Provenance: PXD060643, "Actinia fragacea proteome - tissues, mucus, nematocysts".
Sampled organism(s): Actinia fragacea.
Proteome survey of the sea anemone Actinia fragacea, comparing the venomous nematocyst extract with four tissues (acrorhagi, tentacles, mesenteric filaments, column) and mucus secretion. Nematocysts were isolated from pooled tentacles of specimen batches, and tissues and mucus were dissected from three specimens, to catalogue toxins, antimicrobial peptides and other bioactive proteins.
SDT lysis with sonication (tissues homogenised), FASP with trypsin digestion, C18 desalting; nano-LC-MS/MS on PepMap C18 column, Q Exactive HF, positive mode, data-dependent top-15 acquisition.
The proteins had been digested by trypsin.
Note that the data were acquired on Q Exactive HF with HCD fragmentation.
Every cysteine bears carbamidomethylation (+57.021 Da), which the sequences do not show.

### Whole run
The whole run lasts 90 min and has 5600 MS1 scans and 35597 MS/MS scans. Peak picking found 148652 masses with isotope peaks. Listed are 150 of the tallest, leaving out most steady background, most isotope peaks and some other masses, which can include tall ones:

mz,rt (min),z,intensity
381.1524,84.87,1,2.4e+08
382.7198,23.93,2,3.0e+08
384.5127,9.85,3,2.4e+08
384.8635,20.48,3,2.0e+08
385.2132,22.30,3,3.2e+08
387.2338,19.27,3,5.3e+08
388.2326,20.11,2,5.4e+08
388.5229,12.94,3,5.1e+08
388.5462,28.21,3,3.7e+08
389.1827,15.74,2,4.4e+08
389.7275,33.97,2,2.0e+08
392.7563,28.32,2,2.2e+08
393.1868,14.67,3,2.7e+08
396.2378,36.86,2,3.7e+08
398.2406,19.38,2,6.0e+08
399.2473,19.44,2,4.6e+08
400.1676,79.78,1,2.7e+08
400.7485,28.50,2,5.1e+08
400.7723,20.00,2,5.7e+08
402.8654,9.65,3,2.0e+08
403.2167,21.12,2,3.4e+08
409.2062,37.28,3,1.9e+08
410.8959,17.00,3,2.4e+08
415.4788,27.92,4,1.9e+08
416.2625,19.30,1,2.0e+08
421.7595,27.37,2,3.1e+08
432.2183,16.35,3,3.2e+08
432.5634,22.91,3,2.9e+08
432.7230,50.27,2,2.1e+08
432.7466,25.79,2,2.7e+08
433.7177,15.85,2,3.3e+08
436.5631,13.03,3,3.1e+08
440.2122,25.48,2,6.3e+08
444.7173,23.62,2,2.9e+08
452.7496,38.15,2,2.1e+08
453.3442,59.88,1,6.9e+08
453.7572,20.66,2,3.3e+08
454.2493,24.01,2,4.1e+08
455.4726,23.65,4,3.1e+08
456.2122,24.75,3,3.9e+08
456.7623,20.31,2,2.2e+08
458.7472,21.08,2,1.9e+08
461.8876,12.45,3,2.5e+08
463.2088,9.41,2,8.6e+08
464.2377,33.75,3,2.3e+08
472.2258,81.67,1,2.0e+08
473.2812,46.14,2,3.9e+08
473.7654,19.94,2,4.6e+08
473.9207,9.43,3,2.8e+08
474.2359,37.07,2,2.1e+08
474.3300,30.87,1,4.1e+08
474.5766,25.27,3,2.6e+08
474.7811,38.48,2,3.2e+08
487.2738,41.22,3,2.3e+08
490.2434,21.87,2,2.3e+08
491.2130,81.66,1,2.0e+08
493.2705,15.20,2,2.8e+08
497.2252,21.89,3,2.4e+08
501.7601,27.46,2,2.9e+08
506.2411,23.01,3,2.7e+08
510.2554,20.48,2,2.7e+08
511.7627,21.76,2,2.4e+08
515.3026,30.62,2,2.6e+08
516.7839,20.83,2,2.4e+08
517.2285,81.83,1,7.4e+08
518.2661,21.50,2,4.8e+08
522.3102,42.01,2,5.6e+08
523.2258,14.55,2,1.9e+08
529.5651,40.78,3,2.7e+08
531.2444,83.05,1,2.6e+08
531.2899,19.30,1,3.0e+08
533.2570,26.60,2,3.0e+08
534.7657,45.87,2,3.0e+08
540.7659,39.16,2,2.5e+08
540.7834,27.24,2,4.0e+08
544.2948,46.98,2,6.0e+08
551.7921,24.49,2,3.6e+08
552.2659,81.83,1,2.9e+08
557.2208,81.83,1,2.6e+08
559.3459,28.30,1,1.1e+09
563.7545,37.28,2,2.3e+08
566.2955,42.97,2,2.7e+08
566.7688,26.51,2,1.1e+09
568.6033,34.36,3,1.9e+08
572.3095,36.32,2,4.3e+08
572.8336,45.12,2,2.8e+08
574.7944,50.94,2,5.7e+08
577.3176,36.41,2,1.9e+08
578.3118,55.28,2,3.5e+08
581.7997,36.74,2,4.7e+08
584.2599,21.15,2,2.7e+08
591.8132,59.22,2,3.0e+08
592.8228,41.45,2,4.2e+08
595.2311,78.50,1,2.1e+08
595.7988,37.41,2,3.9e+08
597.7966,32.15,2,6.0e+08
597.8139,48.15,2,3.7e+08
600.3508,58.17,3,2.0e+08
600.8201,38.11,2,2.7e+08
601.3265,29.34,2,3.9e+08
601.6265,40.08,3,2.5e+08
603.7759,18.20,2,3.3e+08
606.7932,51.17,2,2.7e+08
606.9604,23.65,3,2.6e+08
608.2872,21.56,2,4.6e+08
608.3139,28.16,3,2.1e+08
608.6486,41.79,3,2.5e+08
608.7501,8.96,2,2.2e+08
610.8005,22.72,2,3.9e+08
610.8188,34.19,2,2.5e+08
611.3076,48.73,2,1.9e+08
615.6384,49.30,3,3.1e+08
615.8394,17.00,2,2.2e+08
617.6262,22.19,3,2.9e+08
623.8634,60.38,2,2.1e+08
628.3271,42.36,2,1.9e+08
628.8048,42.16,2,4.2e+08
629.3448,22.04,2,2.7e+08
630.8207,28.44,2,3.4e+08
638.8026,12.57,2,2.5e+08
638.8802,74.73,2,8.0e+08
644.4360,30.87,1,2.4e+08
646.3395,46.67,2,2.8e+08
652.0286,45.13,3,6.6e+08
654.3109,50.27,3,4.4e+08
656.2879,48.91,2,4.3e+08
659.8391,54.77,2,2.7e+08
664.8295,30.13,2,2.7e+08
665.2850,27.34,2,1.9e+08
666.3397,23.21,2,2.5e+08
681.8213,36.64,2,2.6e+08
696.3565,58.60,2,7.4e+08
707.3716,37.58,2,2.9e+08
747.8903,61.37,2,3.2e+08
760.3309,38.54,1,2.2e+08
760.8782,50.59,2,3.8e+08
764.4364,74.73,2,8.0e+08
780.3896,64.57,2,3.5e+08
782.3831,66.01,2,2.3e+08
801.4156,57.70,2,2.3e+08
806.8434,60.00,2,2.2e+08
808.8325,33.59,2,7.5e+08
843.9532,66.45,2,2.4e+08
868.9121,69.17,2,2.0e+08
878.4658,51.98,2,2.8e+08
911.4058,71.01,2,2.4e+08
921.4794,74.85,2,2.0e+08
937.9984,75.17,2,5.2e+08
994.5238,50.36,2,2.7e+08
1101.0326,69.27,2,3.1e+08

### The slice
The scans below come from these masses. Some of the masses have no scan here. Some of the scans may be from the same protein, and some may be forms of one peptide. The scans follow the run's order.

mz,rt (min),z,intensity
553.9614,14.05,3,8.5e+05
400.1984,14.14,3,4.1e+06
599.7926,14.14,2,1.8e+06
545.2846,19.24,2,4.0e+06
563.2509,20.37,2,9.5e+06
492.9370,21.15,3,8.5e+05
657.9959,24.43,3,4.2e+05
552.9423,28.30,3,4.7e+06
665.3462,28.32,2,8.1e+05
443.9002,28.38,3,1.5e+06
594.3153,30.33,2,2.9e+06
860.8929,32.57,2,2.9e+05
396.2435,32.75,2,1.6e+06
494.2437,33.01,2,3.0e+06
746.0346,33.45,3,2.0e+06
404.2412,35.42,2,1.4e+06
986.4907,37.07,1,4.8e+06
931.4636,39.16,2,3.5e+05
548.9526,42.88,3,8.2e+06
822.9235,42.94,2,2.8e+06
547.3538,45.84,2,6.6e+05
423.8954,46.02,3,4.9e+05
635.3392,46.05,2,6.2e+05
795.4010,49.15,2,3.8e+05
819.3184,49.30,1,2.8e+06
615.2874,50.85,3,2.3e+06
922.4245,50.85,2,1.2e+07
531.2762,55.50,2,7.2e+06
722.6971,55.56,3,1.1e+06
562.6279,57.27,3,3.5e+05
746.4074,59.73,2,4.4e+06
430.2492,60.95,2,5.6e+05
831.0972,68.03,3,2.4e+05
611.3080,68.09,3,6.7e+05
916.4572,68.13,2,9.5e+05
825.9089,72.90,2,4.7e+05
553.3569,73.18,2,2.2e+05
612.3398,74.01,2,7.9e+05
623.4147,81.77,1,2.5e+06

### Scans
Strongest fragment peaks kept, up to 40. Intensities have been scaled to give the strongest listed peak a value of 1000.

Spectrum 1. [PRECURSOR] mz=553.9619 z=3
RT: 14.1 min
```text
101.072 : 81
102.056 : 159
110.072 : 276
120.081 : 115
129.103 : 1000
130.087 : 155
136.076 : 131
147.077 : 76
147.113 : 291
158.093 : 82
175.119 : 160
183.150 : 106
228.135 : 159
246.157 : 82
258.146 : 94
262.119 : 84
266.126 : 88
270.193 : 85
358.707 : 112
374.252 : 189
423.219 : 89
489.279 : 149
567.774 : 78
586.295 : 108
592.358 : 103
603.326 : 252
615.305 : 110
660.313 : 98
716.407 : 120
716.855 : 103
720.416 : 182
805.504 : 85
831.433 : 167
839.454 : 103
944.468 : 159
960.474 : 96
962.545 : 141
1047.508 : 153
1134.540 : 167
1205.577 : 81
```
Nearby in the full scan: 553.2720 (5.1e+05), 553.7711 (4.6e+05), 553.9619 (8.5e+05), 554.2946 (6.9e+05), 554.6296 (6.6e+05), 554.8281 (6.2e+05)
Fragment matches:
175.12  y1
246.16  y2
374.25  y3
489.28  y4
603.33  y5
716.41  y6
358.71  y6 2+
831.43  y7
960.47  y8
1047.51  y9
1134.54  y10
567.77  y10 2+
1205.58  y11
660.31  y12 2+
716.86  y13 2+
944.47  b9
158.09  y1-NH3
102.06  Imm-E
Best hit: KVLNASSEDLNDKAR
Match confidence: near certain

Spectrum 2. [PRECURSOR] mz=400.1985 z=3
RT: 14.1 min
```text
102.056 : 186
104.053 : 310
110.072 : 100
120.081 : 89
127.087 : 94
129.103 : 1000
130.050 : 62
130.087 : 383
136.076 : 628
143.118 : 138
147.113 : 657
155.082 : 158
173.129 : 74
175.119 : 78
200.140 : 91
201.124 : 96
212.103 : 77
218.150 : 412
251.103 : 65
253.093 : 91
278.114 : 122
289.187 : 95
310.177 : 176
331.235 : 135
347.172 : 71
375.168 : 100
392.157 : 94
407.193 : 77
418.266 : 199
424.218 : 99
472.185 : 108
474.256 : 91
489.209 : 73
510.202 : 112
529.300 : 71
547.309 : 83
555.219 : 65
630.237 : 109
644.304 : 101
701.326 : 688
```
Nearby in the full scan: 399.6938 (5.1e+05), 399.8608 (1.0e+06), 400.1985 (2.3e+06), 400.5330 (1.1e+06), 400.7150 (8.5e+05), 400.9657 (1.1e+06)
Fragment matches:
147.11  y1
218.15  y2
331.24  y3
418.27  y4
547.31  y5
375.17  b3
129.10  y1-H2O
130.09  y1-NH3
200.14  y2-H2O
201.12  y2-NH3
529.30  y5-H2O
347.17  a3
278.11  int. YN
407.19  int. KDY
102.06  Imm-E
104.05  Imm-M
136.08  Imm-Y
Best hit: MKDYNESLAK
Match confidence: near certain

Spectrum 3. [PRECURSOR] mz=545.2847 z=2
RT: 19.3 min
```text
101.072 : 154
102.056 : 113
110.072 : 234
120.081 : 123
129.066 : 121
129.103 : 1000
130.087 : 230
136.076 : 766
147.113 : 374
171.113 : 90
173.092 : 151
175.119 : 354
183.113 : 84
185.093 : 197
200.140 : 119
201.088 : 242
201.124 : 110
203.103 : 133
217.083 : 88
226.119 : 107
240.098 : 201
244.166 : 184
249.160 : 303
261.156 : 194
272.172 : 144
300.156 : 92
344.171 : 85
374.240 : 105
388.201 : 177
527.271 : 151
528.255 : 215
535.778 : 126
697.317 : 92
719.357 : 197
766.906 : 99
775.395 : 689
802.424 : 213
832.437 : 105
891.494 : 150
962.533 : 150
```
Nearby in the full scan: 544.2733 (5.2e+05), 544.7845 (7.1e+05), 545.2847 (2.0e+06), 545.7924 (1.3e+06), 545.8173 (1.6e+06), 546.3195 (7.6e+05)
Fragment matches:
147.11  y1
261.16  y2
374.24  y3
719.36  y6
832.44  y7
129.10  y1-H2O
130.09  y1-NH3
240.10  b2-NH3
697.32  b6-H2O
101.07  a1
535.78  prec-H2O 2+
102.06  Imm-E
Best hit: QQLSEELNK at M+1
Match confidence: near certain

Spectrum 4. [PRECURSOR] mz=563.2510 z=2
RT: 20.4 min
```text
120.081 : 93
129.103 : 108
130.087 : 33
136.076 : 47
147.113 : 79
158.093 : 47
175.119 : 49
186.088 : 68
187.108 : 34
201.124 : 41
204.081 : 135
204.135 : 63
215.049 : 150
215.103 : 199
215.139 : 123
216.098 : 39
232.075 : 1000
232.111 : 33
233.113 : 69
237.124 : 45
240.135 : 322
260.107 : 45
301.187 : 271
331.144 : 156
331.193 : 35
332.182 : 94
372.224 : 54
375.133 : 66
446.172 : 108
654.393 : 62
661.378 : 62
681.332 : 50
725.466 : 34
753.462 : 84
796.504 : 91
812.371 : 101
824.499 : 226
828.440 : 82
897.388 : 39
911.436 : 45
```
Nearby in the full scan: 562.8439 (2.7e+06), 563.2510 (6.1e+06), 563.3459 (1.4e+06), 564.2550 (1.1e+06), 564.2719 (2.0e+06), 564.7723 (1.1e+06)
Fragment matches:
175.12  y1
897.39  y7
158.09  y1-NH3
201.12  a2
136.08  Imm-Y
Best hit: VENGDLCYR
Match confidence: long shot
Further peaks fit a co-eluting peptide: RIAEAIVAPGK, charge 2, m/z 562.84; its peaks: y1 147.11, y2 204.14, y3 301.19, y4 372.22, b6 654.39, b7 753.46, b8 824.50

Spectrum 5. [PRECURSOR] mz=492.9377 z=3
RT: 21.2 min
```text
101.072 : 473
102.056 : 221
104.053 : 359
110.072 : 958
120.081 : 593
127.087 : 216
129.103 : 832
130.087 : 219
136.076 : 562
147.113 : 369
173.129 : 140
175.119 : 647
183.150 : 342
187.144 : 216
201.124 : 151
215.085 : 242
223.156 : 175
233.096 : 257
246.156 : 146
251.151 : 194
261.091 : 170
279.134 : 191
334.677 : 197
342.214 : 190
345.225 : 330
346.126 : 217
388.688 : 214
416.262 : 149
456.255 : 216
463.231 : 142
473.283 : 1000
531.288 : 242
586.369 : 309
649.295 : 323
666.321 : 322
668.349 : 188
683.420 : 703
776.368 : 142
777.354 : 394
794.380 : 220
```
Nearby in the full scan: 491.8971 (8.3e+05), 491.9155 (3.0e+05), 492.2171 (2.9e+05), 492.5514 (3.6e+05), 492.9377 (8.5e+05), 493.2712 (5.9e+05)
Fragment matches:
175.12  y1
246.16  y2
345.23  y3
473.28  y4
586.37  y5
683.42  y6
342.21  y6 2+
666.32  b6
794.38  b7
456.26  y4-NH3
463.23  b4-NH3
649.30  b6-NH3
776.37  b7-H2O
777.35  b7-NH3
388.69  b7-H2O 2+
101.07  a1
223.16  int. LH-CO
251.15  int. LH
102.06  Imm-E
110.07  Imm-H
Best hit: QTLHGEQPLQVAR
Match confidence: near certain

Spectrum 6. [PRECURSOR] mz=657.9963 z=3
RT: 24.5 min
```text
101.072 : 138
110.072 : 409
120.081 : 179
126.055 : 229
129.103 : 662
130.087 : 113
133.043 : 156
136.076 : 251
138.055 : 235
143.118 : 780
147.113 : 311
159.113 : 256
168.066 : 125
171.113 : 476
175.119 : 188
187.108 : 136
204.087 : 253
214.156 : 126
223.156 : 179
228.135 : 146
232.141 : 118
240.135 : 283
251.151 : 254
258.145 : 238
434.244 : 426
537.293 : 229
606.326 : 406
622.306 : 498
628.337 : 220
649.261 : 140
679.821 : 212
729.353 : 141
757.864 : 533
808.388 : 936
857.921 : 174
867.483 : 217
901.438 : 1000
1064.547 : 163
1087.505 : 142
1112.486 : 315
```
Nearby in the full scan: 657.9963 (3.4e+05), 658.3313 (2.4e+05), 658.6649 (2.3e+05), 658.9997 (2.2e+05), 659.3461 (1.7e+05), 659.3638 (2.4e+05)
Fragment matches:
175.12  y1
867.48  y8
434.24  y8 2+
622.31  y12 2+
679.82  y13 2+
729.35  y14 2+
757.86  y15 2+
808.39  y16 2+
857.92  y17 2+
901.44  y18 2+
171.11  b2
258.15  b3
240.14  b3-H2O
143.12  a2
159.11  int. VS-CO
187.11  int. VS
Best hit: AVSVTGVDSSSDSPPSARPR
Match confidence: very likely

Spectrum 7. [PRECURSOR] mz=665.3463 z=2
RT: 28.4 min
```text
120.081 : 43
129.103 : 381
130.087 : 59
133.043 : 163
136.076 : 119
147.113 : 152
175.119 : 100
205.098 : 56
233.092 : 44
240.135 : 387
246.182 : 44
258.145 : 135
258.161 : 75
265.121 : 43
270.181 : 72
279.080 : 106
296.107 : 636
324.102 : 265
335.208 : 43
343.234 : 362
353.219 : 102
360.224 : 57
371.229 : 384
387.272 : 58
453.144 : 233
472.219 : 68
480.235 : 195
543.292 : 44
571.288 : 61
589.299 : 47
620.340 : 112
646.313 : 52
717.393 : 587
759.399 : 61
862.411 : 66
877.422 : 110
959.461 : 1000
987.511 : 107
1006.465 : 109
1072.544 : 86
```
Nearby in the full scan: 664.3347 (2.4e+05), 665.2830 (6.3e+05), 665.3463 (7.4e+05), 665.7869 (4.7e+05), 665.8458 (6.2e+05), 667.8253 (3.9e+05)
Fragment matches:
175.12  y1
387.27  y3
862.41  y7
959.46  y8
480.24  y8 2+
1072.54  y9
258.15  b2
371.23  b3
240.14  b2-H2O
353.22  b3-H2O
343.23  a3
133.04  Imm-C(cam)
Best hit: EKIPCEADVIR
Match confidence: near certain

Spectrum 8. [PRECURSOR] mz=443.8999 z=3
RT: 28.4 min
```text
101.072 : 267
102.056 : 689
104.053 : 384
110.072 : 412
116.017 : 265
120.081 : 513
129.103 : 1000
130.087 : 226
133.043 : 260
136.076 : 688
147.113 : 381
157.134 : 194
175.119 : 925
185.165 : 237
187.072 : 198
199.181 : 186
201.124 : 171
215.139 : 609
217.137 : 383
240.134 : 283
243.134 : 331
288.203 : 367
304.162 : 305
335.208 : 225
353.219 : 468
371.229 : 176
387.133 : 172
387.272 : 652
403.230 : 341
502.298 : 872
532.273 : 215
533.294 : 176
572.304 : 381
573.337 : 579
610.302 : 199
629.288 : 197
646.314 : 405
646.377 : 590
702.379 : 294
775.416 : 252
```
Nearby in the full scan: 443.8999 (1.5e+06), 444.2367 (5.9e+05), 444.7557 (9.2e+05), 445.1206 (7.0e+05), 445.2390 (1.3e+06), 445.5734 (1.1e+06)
The same neutral mass as scan 7, at another charge and at about the same time. The peaks in common include scan 7's b3, y1 and y3.
Fragment matches:
175.12  y1
288.20  y2
387.27  y3
502.30  y4
573.34  y5
702.38  y6
371.23  b3
240.13  b2-H2O
353.22  b3-H2O
610.30  b5-H2O
102.06  a1
387.13  int. PCE
133.04  Imm-C(cam)
Best hit: EKIPCEADVIR
Match confidence: near certain

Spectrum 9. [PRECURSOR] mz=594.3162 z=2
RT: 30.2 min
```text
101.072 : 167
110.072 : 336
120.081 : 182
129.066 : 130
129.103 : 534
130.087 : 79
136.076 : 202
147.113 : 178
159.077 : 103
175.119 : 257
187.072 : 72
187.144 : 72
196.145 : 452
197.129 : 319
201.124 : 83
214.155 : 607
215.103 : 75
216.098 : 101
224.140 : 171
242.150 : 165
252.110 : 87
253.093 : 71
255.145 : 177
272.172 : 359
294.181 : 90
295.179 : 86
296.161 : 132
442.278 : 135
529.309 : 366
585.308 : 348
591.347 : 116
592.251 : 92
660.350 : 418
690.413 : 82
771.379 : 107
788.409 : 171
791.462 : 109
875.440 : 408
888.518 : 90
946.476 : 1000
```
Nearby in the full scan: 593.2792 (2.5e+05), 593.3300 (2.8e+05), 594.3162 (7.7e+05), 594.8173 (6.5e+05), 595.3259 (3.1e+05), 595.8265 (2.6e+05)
Fragment matches:
175.12  y1
272.17  y2
442.28  y4
529.31  y5
660.35  y6
788.41  y7
875.44  y8
946.48  y9
242.15  b2
255.15  y2-NH3
771.38  y7-NH3
224.14  b2-H2O
295.18  b3-H2O
296.16  b3-NH3
101.07  a1
214.16  a2
585.31  prec-H2O 2+
159.08  int. AS
216.10  int. SQ
Best hit: QIASQMSGIPR
Match confidence: near certain

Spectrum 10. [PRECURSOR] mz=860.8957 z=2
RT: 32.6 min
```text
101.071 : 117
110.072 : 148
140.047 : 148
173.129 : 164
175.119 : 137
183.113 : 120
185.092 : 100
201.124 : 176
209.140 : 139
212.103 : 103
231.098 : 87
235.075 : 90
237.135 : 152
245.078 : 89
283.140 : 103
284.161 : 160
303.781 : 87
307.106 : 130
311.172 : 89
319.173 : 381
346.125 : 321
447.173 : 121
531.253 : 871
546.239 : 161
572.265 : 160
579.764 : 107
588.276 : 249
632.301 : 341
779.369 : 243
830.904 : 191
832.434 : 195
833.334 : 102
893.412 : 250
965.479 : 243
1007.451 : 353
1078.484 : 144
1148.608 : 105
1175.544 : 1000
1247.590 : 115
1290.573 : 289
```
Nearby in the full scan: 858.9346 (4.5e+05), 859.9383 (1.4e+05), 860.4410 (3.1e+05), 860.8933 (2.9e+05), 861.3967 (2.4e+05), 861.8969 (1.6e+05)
Fragment matches:
175.12  y1
319.17  y3
531.25  y5
632.30  y6
779.37  y7
893.41  y8
1007.45  y9
1078.48  y10
1175.54  y11
588.28  y11 2+
1290.57  y12
201.12  b2
546.24  b5
579.76  y11-NH3 2+
183.11  b2-H2O
284.16  b3-H2O
173.13  a2
231.10  int. TE
245.08  int. ED
283.14  int. PAN
346.13  int. TED
447.17  int. TTED
Best hit: VTTEDPANNFTPDSGR
Match confidence: near certain

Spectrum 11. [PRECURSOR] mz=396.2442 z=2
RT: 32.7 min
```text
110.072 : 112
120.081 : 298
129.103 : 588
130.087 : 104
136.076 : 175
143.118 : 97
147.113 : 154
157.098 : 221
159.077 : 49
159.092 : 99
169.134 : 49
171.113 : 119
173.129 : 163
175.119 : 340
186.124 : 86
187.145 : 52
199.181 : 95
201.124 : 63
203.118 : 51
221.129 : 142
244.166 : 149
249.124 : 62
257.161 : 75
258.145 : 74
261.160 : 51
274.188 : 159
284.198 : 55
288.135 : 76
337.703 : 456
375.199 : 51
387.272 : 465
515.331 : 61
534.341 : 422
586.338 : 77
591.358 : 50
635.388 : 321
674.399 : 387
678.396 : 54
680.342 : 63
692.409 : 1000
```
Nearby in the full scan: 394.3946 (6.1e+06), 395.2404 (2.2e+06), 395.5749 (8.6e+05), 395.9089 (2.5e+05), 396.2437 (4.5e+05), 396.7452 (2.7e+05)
Fragment matches:
175.12  y1
274.19  y2
387.27  y3
534.34  y4
635.39  y5
692.41  y6
157.10  b2
258.15  b3
257.16  y2-NH3
674.40  y6-H2O
337.70  y6-H2O 2+
129.10  a2
159.08  int. GT
221.13  int. TF-CO
249.12  int. TF
261.16  int. FL
120.08  Imm-F
Best hit: VGTFLVR
Match confidence: near certain

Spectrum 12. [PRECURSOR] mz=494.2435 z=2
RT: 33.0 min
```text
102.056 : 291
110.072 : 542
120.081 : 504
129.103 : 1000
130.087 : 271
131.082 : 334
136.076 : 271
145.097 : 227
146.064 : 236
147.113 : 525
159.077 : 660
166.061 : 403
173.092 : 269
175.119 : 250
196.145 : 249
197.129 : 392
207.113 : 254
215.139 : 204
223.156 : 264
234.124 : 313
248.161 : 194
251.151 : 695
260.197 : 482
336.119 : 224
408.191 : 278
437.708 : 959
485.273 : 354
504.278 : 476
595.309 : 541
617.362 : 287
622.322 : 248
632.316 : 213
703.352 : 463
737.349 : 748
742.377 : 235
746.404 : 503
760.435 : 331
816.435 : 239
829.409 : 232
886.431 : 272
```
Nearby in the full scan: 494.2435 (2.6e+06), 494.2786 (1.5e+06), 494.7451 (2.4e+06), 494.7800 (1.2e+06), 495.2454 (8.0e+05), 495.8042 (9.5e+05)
Fragment matches:
147.11  y1
260.20  y2
595.31  y5
742.38  y6
829.41  y7
886.43  y8
159.08  b2
129.10  y1-H2O
130.09  y1-NH3
131.08  a2
336.12  int. GYD
120.08  Imm-F
136.08  Imm-Y
Best hit: TGSFGYDLK
Match confidence: near certain

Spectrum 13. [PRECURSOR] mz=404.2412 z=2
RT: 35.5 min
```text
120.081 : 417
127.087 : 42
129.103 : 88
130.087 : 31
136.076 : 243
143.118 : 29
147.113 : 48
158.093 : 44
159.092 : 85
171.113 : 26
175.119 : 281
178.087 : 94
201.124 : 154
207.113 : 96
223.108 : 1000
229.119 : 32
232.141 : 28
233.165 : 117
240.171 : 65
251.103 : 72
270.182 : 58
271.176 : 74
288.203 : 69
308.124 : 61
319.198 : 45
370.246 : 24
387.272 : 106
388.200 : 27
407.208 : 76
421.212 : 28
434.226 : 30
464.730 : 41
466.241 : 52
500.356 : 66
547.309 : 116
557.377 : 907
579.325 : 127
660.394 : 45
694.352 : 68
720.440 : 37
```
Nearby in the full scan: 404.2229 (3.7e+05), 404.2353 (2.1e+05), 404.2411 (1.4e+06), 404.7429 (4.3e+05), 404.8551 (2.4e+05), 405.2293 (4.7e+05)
Fragment matches:
175.12  y1
288.20  y2
387.27  y3
500.36  y4
557.38  y5
251.10  b2
308.12  b3
421.21  b4
158.09  y1-NH3
271.18  y2-NH3
370.25  y3-NH3
223.11  a2
143.12  int. GL-CO
171.11  int. GL
270.18  int. GLV
136.08  Imm-Y
Best hit: YSGLVIR
Match confidence: very likely

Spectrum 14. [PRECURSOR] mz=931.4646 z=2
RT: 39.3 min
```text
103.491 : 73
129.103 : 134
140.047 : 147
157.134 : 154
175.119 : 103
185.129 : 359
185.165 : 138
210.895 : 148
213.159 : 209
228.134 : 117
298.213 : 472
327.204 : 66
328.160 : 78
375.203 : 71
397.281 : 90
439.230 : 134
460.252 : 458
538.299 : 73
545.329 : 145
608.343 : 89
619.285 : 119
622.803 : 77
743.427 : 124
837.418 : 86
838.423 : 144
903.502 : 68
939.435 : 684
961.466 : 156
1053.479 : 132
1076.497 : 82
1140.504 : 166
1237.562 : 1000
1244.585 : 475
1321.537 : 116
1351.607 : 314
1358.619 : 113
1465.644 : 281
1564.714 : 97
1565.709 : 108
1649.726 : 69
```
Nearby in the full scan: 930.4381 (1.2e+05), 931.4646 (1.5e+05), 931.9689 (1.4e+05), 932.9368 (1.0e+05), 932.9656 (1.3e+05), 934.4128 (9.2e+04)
Fragment matches:
175.12  y1
439.23  y3
538.30  y4
939.44  y8
1053.48  y9
1140.50  y10
1237.56  y11
619.29  y11 2+
1351.61  y12
1465.64  y13
1564.71  y14
185.13  b2
298.21  b3
397.28  b4
608.34  b6-NH3
157.13  a2
185.17  int. IV-CO
213.16  int. IV
327.20  int. IVN
328.16  int. VNN
1565.71  y14 13C
Best hit: AIIVNNPSNPCGSVYTR
Match confidence: near certain

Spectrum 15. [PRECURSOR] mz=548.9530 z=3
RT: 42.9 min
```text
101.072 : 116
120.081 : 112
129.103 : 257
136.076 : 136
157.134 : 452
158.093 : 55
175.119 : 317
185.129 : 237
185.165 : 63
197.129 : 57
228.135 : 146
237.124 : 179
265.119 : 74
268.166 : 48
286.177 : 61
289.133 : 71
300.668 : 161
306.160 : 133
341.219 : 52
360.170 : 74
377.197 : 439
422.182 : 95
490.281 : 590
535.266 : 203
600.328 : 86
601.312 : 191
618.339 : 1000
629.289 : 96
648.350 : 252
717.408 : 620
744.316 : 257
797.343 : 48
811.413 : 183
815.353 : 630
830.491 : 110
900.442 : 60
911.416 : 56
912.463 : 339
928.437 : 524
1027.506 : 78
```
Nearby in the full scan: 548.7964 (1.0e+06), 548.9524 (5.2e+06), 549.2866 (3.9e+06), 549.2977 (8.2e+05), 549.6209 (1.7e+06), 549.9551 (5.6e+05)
Fragment matches:
175.12  y1
306.16  y2
377.20  y3
490.28  y4
618.34  y5
717.41  y6
830.49  y7
629.29  b6
744.32  b7
815.35  b8
928.44  b9
1027.51  b10
158.09  y1-NH3
289.13  y2-NH3
360.17  y3-NH3
601.31  y5-NH3
797.34  b8-H2O
911.42  b9-NH3
900.44  a9
157.13  int. AL-CO
185.13  int. AL
228.14  int. VQ
341.22  int. LVQ
101.07  Imm-Q
Best hit: KQGEADDALVQIAMR
Match confidence: near certain

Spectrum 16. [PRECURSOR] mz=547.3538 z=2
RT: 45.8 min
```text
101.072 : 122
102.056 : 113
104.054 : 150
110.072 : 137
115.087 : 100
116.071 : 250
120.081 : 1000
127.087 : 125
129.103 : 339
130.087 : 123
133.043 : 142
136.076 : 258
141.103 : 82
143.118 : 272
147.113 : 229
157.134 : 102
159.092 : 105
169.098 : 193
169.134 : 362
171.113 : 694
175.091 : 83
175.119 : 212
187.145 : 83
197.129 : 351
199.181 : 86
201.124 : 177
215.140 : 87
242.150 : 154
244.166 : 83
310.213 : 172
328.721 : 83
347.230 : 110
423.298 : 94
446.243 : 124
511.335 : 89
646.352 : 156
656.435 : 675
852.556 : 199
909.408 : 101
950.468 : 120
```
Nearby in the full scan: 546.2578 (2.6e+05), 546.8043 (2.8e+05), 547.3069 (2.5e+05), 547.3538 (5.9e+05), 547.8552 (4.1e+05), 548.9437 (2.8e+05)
Fragment matches:
147.11  y1
347.23  y3
656.44  y6
328.72  y6 2+
852.56  y8
171.11  b2
242.15  b3
129.10  y1-H2O
130.09  y1-NH3
143.12  a2
310.21  int. PVI
423.30  int. PVII
Best hit: VAAPVPVIISK
Match confidence: near certain

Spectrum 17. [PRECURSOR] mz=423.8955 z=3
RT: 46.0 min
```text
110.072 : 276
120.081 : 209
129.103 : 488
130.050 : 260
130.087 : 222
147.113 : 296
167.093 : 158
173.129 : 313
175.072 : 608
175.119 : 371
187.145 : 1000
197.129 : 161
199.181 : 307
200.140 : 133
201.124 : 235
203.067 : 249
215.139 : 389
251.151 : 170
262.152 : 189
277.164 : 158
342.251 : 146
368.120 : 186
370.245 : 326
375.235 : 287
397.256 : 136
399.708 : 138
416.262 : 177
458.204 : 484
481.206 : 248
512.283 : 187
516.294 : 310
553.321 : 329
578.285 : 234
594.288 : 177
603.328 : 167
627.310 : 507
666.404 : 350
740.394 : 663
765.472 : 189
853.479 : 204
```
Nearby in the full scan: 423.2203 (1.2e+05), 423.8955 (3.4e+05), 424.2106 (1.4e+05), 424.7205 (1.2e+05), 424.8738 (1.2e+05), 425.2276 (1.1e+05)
Fragment matches:
147.11  y1
397.26  y3
512.28  y4
627.31  y5
740.39  y6
853.48  y7
203.07  b2
129.10  y1-H2O
130.09  y1-NH3
175.07  a2
368.12  int. DDH
481.21  int. IDDH
110.07  Imm-H
Best hit: DSLTLIDDHLK
Match confidence: near certain
Further peaks fit a co-eluting peptide: KAGIIDTNLVLHQLR, charge 4, m/z 423.51; its peaks: y1 175.12, b2 200.14, b4 370.25, y3 416.26, y4 553.32, y5 666.40, y6 765.47

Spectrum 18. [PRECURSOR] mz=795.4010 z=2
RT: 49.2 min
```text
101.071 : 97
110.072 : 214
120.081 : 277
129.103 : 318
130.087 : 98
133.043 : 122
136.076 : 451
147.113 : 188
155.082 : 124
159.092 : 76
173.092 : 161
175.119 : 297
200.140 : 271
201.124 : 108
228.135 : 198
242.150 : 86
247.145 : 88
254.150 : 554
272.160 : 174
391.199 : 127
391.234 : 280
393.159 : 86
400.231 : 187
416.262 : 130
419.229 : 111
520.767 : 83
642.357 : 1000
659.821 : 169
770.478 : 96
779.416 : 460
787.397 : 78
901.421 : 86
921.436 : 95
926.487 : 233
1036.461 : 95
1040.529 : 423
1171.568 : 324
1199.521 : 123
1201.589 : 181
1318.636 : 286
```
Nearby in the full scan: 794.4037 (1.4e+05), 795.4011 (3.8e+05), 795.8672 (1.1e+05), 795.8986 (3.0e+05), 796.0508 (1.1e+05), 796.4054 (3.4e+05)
Fragment matches:
175.12  y1
416.26  y3
642.36  y5
779.42  y6
926.49  y7
1040.53  y8
520.77  y8 2+
1171.57  y9
1318.64  y10
659.82  y10 2+
173.09  b2
272.16  b3
419.23  b4
155.08  b2-H2O
254.15  b3-H2O
391.23  a4
201.12  int. TV
242.15  int. LQ
247.15  int. VF
393.16  int. FMN
101.07  Imm-Q
110.07  Imm-H
120.08  Imm-F
Best hit: ATVFMNFHPELQR
Match confidence: near certain

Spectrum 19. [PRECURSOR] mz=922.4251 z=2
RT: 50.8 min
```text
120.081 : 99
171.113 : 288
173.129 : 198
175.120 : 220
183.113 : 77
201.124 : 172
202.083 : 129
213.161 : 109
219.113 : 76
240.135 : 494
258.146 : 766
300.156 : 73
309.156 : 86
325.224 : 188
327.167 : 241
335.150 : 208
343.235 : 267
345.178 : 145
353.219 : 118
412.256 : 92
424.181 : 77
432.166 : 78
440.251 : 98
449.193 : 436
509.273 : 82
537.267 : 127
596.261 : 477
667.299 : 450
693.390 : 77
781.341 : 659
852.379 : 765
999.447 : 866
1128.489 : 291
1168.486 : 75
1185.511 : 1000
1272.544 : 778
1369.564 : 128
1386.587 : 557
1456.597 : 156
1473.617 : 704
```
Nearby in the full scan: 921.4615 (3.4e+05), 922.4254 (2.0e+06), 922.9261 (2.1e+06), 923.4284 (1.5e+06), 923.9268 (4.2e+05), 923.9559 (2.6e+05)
Fragment matches:
175.12  y1
335.15  y2
449.19  y3
596.26  y4
667.30  y5
781.34  y6
1473.62  y13
171.11  b2
258.15  b3
432.17  y3-NH3
1456.60  y13-NH3
240.14  b3-H2O
353.22  b4-H2O
173.13  int. SL-CO
183.11  int. SL-H2O
201.12  int. SL
202.08  int. NS
219.11  int. AF
120.08  Imm-F
Best hit: IGSLANSGEFSNAFNCR
Match confidence: near certain

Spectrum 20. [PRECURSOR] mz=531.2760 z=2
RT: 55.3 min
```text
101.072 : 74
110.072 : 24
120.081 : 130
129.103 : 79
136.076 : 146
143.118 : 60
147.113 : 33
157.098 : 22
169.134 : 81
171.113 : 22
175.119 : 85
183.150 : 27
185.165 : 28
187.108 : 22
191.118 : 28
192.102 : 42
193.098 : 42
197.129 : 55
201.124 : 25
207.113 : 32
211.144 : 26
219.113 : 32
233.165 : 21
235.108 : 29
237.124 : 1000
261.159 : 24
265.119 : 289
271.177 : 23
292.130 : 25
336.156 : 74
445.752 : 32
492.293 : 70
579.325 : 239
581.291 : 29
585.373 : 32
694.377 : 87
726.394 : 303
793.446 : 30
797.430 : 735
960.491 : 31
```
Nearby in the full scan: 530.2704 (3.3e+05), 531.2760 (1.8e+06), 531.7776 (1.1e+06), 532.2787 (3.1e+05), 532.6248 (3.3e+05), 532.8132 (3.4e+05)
Fragment matches:
175.12  y1
492.29  y4
579.33  y5
726.39  y6
797.43  y7
960.49  y8
265.12  b2
336.16  b3
271.18  y2-NH3
237.12  a2
191.12  int. AF-CO
207.11  int. YA-CO
219.11  int. AF
233.17  int. FL-CO
235.11  int. YA
261.16  int. FL
292.13  int. FSG
120.08  Imm-F
136.08  Imm-Y
Best hit: TYAFSGFLR
Match confidence: near certain

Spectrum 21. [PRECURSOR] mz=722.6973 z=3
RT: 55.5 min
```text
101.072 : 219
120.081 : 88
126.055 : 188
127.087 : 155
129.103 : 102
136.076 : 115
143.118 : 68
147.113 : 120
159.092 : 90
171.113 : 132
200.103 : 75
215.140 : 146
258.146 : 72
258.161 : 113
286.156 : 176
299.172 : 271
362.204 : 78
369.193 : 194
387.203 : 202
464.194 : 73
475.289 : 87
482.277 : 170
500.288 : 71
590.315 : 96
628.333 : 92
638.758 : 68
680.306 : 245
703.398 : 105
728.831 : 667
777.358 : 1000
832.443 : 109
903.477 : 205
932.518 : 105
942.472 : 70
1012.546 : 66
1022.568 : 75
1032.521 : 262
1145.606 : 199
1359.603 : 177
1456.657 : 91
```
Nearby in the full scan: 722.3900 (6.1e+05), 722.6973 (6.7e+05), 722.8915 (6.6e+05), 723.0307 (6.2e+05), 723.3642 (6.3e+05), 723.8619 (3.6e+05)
Fragment matches:
147.11  y1
1359.60  y11
680.31  y11 2+
1456.66  y12
728.83  y12 2+
777.36  y13 2+
286.16  b2
387.20  b3
500.29  b4
129.10  y1-H2O
369.19  b3-H2O
482.28  b4-H2O
258.16  a2
215.14  int. TL
159.09  Imm-W
Best hit: VWTLIPPPECEHVCSTLK
Match confidence: very likely

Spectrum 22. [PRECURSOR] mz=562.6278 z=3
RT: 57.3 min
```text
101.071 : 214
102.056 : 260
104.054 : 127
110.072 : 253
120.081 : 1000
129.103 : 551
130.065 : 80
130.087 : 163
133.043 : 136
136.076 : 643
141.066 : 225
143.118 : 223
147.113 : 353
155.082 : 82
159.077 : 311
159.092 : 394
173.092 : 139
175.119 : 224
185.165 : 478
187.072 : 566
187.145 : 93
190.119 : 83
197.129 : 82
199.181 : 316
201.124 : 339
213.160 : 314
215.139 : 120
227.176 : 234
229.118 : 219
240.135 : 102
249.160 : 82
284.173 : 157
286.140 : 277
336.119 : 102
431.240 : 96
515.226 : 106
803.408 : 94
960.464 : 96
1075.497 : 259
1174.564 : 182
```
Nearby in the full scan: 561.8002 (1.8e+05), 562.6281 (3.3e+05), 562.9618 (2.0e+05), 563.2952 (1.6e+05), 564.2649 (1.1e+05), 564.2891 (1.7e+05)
Fragment matches:
147.11  y1
284.17  y2
431.24  y3
960.46  y7
1075.50  y8
1174.56  y9
187.07  b2
286.14  b3
129.10  y1-H2O
130.09  y1-NH3
159.08  a2
185.17  int. VI-CO
199.18  int. II-CO
201.12  int. EV-CO
213.16  int. VI
227.18  int. II
229.12  int. EV
101.07  Imm-Q
102.06  Imm-E
110.07  Imm-H
120.08  Imm-F
159.09  Imm-W
Best hit: GEVIIVDTNQWFHK
Match confidence: near certain

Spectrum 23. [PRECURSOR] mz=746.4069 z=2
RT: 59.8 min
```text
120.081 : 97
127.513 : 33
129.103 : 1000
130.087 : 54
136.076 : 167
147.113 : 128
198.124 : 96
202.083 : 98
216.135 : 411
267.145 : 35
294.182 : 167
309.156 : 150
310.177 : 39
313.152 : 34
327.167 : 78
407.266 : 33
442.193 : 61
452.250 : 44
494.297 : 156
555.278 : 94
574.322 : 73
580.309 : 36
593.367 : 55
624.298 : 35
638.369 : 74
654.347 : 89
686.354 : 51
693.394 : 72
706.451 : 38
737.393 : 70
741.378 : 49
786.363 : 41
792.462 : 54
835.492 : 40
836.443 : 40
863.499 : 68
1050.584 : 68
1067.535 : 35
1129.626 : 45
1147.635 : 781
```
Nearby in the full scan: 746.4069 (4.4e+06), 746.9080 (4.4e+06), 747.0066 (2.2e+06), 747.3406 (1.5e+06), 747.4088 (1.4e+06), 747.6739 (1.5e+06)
Fragment matches:
147.11  y1
294.18  y2
407.27  y3
494.30  y4
593.37  y5
706.45  y6
835.49  y7
1050.58  y9
1147.64  y10
574.32  y10 2+
638.37  y11 2+
786.36  b7
129.10  y1-H2O
130.09  y1-NH3
1129.63  y10-H2O
327.17  b3-H2O
1067.54  b10-H2O
198.12  int. SK-H2O
216.14  int. SK
313.15  int. PSQ
442.19  int. PSQE
555.28  int. PSQEL
654.35  int. PSQELV
120.08  Imm-F
Best hit: [+42.0106]-SSKPSQELVSLFK
Match confidence: near certain
Further peaks fit a co-eluting peptide: SNIEDYDDSSSYAVLQAAYK, charge 3, m/z 747.01; its peaks: b2 202.08, y2 310.18, y4 452.25, y5 580.31, y6 693.39, y7 792.46, y8 863.50

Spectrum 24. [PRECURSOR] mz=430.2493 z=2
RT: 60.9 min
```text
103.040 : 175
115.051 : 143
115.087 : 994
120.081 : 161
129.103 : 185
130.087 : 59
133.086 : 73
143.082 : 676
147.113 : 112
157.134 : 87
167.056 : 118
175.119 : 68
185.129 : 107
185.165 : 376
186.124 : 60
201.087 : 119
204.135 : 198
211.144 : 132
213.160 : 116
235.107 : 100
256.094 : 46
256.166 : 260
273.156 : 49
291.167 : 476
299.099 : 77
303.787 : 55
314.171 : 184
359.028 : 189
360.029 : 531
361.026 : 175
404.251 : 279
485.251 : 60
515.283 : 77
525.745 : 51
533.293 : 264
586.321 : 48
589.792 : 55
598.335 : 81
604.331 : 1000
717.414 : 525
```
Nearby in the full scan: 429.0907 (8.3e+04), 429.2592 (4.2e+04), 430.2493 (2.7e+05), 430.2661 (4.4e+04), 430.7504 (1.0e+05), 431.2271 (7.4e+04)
Fragment matches:
147.11  y1
204.14  y2
291.17  y3
404.25  y4
533.29  y5
604.33  y6
717.41  y7
143.08  b1
256.17  b2
129.10  y1-H2O
130.09  y1-NH3
186.12  y2-H2O
273.16  y3-H2O
515.28  y5-H2O
586.32  y6-H2O
115.09  a1
157.13  int. IA-CO
185.13  int. IA
201.09  int. AE
314.17  int. IAE
Best hit: [+43.0058]-VIAELSGK
Match confidence: very likely

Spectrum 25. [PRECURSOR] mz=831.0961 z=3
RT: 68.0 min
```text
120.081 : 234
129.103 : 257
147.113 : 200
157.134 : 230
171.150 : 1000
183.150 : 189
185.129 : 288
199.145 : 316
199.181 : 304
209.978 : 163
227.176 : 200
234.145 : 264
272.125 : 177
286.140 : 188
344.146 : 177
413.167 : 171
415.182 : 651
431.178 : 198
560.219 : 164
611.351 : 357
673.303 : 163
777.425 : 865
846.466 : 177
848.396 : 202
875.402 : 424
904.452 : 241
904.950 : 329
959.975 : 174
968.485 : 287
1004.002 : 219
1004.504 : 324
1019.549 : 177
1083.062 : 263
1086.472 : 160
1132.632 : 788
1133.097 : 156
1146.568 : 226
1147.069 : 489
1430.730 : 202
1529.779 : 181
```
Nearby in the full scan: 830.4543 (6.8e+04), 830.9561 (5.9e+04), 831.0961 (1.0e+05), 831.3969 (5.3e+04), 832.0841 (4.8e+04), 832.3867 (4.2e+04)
Fragment matches:
147.11  y1
234.15  y2
846.47  y7
1430.73  y12
904.45  y15 2+
968.49  y16 2+
1004.00  y17 2+
1146.57  y20 2+
199.15  b2
1529.78  b14
129.10  y1-H2O
959.98  y16-NH3 2+
171.15  a2
272.13  int. VGD
286.14  int. GDL
120.08  Imm-F
904.95  y15 2+ 13C
1004.50  y17 2+ 13C
1147.07  y20 2+ 13C
Best hit: VVGDLAQFMVQNNLDERDVLSK at M+1
Match confidence: very likely

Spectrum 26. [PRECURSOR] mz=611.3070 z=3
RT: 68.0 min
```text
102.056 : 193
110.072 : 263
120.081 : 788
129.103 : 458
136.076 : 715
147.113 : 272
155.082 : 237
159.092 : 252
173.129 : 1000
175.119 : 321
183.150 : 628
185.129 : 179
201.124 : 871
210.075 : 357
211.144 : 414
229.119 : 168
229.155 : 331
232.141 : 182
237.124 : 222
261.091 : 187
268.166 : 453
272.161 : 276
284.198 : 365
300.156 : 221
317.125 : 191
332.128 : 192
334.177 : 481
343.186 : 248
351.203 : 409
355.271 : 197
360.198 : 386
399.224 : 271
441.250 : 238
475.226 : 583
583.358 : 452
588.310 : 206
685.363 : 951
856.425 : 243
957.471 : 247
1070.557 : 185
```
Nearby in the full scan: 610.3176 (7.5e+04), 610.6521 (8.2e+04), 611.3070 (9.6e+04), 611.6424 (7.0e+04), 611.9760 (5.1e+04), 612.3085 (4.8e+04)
Fragment matches:
175.12  y1
360.20  y3
475.23  y4
588.31  y5
685.36  y6
343.19  y6 2+
856.43  y8
957.47  y9
1070.56  y10
201.12  b2
272.16  b3
334.18  y6-H2O 2+
173.13  a2
183.15  int. PI-CO
185.13  int. LA
211.14  int. PI
229.12  int. ID
261.09  int. ME
300.16  int. IDA
332.13  int. AME
102.06  Imm-E
Best hit: SLAMEMVLTGNPIDANR
Match confidence: near certain

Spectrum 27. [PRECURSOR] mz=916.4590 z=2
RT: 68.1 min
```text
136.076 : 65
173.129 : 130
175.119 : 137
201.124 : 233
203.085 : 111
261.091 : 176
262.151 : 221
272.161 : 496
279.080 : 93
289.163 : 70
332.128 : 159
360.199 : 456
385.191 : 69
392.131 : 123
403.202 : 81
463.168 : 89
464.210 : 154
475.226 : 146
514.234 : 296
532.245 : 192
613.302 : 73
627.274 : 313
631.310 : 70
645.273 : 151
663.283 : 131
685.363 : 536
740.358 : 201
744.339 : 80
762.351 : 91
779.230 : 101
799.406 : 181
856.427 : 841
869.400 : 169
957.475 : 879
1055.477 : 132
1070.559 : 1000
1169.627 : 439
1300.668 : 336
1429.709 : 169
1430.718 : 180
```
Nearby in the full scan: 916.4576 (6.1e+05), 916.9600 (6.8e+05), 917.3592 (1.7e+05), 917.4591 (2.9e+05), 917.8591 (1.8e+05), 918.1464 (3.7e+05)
The same neutral mass as scan 26, at another charge and at about the same time. Shared peaks include that scan's b3, y1, y3, y4, y6, y8, y9 and y10.
Fragment matches:
175.12  y1
289.16  y2
360.20  y3
475.23  y4
685.36  y6
799.41  y7
856.43  y8
957.48  y9
1070.56  y10
1169.63  y11
1300.67  y12
1429.71  y13
201.12  b2
272.16  b3
403.20  b4
532.25  b5
663.28  b6
762.35  b7
385.19  b4-H2O
514.23  b5-H2O
645.27  b6-H2O
744.34  b7-H2O
173.13  a2
203.09  int. AM
261.09  int. ME
332.13  int. AME
392.13  int. MEM
463.17  int. AMEM
1430.72  y13 13C
Best hit: SLAMEMVLTGNPIDANR
Match confidence: near certain

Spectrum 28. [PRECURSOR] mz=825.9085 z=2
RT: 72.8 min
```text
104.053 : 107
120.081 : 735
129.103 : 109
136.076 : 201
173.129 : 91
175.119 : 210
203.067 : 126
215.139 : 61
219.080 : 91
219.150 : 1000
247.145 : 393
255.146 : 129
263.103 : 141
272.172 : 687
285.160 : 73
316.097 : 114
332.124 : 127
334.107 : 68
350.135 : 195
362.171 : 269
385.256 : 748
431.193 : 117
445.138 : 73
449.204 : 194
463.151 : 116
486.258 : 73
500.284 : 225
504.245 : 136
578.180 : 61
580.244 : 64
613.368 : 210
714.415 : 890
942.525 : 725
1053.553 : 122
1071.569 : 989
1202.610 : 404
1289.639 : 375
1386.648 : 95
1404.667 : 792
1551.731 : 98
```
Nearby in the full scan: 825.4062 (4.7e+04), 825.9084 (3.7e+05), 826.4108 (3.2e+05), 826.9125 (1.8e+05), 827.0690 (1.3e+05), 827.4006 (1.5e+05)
Fragment matches:
175.12  y1
272.17  y2
385.26  y3
500.28  y4
613.37  y5
714.42  y6
942.53  y8
1071.57  y9
1202.61  y10
1289.64  y11
1404.67  y12
1551.73  y13
247.15  b2
362.17  b3
449.20  b4
580.24  b5
255.15  y2-NH3
1053.55  y9-H2O
1386.65  y12-H2O
431.19  b4-H2O
219.15  a2
203.07  int. N[+0.9840]S
215.14  int. IT
219.08  int. SM
263.10  int. FN[+0.9840]
316.10  int. N[+0.9840]SM-H2O
332.12  int. FN[+0.9840]S-H2O
334.11  int. N[+0.9840]SM
350.14  int. FN[+0.9840]S
463.15  int. N[+0.9840]SME
104.05  Imm-M
120.08  Imm-F
Best hit: VFN[+0.9840]SMEDITLDIPR
Match confidence: near certain

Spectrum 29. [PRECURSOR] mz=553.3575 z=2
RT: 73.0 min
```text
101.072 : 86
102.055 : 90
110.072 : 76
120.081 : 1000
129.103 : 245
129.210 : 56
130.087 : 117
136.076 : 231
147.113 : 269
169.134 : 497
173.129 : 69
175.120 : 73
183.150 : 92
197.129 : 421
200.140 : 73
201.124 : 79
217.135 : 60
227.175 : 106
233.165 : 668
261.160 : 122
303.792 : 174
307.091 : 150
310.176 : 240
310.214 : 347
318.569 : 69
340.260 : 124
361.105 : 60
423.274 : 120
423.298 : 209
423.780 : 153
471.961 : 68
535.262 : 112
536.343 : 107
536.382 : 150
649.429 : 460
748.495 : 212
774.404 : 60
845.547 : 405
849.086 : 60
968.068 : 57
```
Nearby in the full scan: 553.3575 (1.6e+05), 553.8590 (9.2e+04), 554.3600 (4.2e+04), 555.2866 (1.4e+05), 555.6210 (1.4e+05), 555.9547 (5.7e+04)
Fragment matches:
147.11  y1
310.18  y2
536.34  y4
649.43  y5
748.50  y6
845.55  y7
423.27  y7 2+
261.16  b2
129.10  y1-H2O
130.09  y1-NH3
233.17  a2
169.13  int. PV-CO
197.13  int. PV
227.18  int. IL
310.21  int. PVI
340.26  int. ILL
423.30  int. PVIL
536.38  int. PVILL
120.08  Imm-F
136.08  Imm-Y
Best hit: IFPVILLYK
Match confidence: very likely

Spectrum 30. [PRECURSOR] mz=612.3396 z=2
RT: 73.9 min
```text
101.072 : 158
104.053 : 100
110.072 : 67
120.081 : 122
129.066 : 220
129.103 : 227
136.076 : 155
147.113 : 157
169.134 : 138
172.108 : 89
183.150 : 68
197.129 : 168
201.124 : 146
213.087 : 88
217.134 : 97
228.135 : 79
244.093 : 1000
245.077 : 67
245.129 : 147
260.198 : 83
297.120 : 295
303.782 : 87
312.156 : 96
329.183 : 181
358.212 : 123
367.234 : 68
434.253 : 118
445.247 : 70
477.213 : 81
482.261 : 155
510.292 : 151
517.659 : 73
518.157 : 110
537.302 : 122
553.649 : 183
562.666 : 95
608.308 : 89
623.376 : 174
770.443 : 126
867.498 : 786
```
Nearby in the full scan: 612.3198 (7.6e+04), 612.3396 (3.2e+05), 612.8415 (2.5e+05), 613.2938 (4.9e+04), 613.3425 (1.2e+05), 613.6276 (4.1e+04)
Fragment matches:
147.11  y1
260.20  y2
510.29  y4
623.38  y5
770.44  y6
867.50  y7
434.25  y7 2+
129.07  b2
244.09  b3
129.10  y1-H2O
101.07  a2
201.12  int. LS
217.13  int. PF-CO
245.13  int. PF
358.21  int. LPF
445.25  int. PFLS
608.31  int. PFLSY
120.08  Imm-F
136.08  Imm-Y
Best hit: AGDLPFLSYLK
Match confidence: near certain

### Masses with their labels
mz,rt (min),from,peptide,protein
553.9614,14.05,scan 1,KVLNASSEDLNDKAR,Guanylate-binding protein 2-like (A0A6P8JF70)
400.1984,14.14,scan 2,MKDYNESLAK,Guanylate-binding protein 2-like (A0A6P8JF70)
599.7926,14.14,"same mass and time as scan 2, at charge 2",MKDYNESLAK,Guanylate-binding protein 2-like (A0A6P8JF70)
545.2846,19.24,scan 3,QQLSEELNK at M+1,non-specific serine/threonine protein kinase (A0A6P8I447)
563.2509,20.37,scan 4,VENGDLCYR (only a guess),"E3 ubiquitin-protein ligase TRIM71-like (A0A6P8III9), if the peptide is right"
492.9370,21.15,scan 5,QTLHGEQPLQVAR,26S proteasome regulatory subunit 7 (A0A6P8HXC7)
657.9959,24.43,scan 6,AVSVTGVDSSSDSPPSARPR,non-specific serine/threonine protein kinase (A0A6P8I447)
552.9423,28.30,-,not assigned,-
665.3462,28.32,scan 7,EKIPCEADVIR,Guanylate-binding protein 2-like (A0A6P8JF70)
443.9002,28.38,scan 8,EKIPCEADVIR,Guanylate-binding protein 2-like (A0A6P8JF70)
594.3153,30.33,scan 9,QIASQMSGIPR,Beta-lactamase-like 1 (A0A6P8HVZ4)
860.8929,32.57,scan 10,VTTEDPANNFTPDSGR,Pyruvate carboxylase (A0A6P8IKJ8)
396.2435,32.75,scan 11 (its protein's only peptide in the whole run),VGTFLVR,GRB2-related adapter protein 2-like (A0A6P8J2P1) (rests on one peptide)
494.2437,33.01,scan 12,TGSFGYDLK,E3 ubiquitin-protein ligase TRIM71-like (A0A6P8III9)
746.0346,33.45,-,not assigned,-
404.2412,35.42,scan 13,YSGLVIR,Endothelin-converting enzyme 1-like isoform X1 (A0A6P8I8C6)
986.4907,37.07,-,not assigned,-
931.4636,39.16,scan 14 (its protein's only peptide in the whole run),AIIVNNPSNPCGSVYTR,Tyrosine aminotransferase (A0A6P8H657) (rests on one peptide)
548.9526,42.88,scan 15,KQGEADDALVQIAMR,40S ribosomal protein S21 (A0A6P8HPF4)
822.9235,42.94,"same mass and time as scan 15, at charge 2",KQGEADDALVQIAMR,40S ribosomal protein S21 (A0A6P8HPF4)
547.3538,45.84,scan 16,VAAPVPVIISK,Dr1-associated corepressor (A0A6P8I8V1)
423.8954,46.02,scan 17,DSLTLIDDHLK,Beta-lactamase-like 1 (A0A6P8HVZ4)
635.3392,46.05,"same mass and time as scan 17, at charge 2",DSLTLIDDHLK,Beta-lactamase-like 1 (A0A6P8HVZ4)
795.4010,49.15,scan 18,ATVFMNFHPELQR,Guanylate-binding protein 2-like (A0A6P8JF70)
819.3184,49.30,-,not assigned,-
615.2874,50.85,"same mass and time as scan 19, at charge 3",IGSLANSGEFSNAFNCR,Endothelin-converting enzyme 1-like isoform X1 (A0A6P8I8C6)
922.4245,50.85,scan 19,IGSLANSGEFSNAFNCR,Endothelin-converting enzyme 1-like isoform X1 (A0A6P8I8C6)
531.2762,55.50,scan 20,TYAFSGFLR,40S ribosomal protein S21 (A0A6P8HPF4)
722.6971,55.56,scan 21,VWTLIPPPECEHVCSTLK,Bifunctional arginine demethylase and lysyl-hydroxylase JMJD6-like (A0A6P8J138)
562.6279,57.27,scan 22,GEVIIVDTNQWFHK,Bifunctional arginine demethylase and lysyl-hydroxylase JMJD6-like (A0A6P8J138)
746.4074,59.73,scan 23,[+42.0106]-SSKPSQELVSLFK,Bifunctional arginine demethylase and lysyl-hydroxylase JMJD6-like (A0A6P8J138)
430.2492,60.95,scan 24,[+43.0058]-VIAELSGK,Large ribosomal subunit protein P2 (A0A6P8HDX6)
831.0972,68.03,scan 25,VVGDLAQFMVQNNLDERDVLSK at M+1,Pyruvate carboxylase (A0A6P8IKJ8)
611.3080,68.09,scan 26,SLAMEMVLTGNPIDANR,"Enoyl-CoA hydratase, mitochondrial (A0A6P8IBE5)"
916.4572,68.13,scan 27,SLAMEMVLTGNPIDANR,"Enoyl-CoA hydratase, mitochondrial (A0A6P8IBE5)"
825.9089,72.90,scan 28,VFN[+0.9840]SMEDITLDIPR,Programmed cell death protein 4 (A0A6P8HUW4)
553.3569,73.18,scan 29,IFPVILLYK,Beta-lactamase-like 1 (A0A6P8HVZ4)
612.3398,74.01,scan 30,AGDLPFLSYLK,non-specific serine/threonine protein kinase (A0A6P8I447)
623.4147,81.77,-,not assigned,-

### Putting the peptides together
- Scans 1, 2, 7, 8 and 18: 4 peptides of Guanylate-binding protein 2-like (LOC116308679, A0A6P8JF70, Actinia tenebrosa). These scans cover residues 221-235, 364-374, 485-497 and 509-518 of its 648 residues.
- Scans 3, 6 and 30: 3 peptides of non-specific serine/threonine protein kinase (LOC116295783, A0A6P8I447, Actinia tenebrosa). These scans cover residues 913-921, 965-975 and 1681-1700 of its 1818 residues.
- Scans 9, 17 and 29: 3 peptides of Beta-lactamase-like 1 (LOC116296668, A0A6P8HVZ4, Actinia tenebrosa). These scans cover residues 82-92, 145-153 and 189-199 of its 583 residues.
- Scans 10 and 25: 2 peptides of Pyruvate carboxylase (LOC116302224, A0A6P8IKJ8, Actinia tenebrosa). These scans cover residues 391-406 and 928-949 of its 1197 residues.
- Scans 13 and 19: 2 peptides of Endothelin-converting enzyme 1-like isoform X1 (LOC116299035, A0A6P8I8C6, Actinia tenebrosa). These scans cover residues 498-504 and 708-724 of its 745 residues.
- Scans 15 and 20: 2 peptides of 40S ribosomal protein S21 (LOC116293629, A0A6P8HPF4, Actinia tenebrosa). These scans cover residues 51-74 of its 84 residues.
- Scans 21, 22 and 23: 3 peptides of Bifunctional arginine demethylase and lysyl-hydroxylase JMJD6-like (LOC116305975, A0A6P8J138, Actinia tenebrosa). These scans cover residues 2-14, 267-284 and 290-303 of its 320 residues.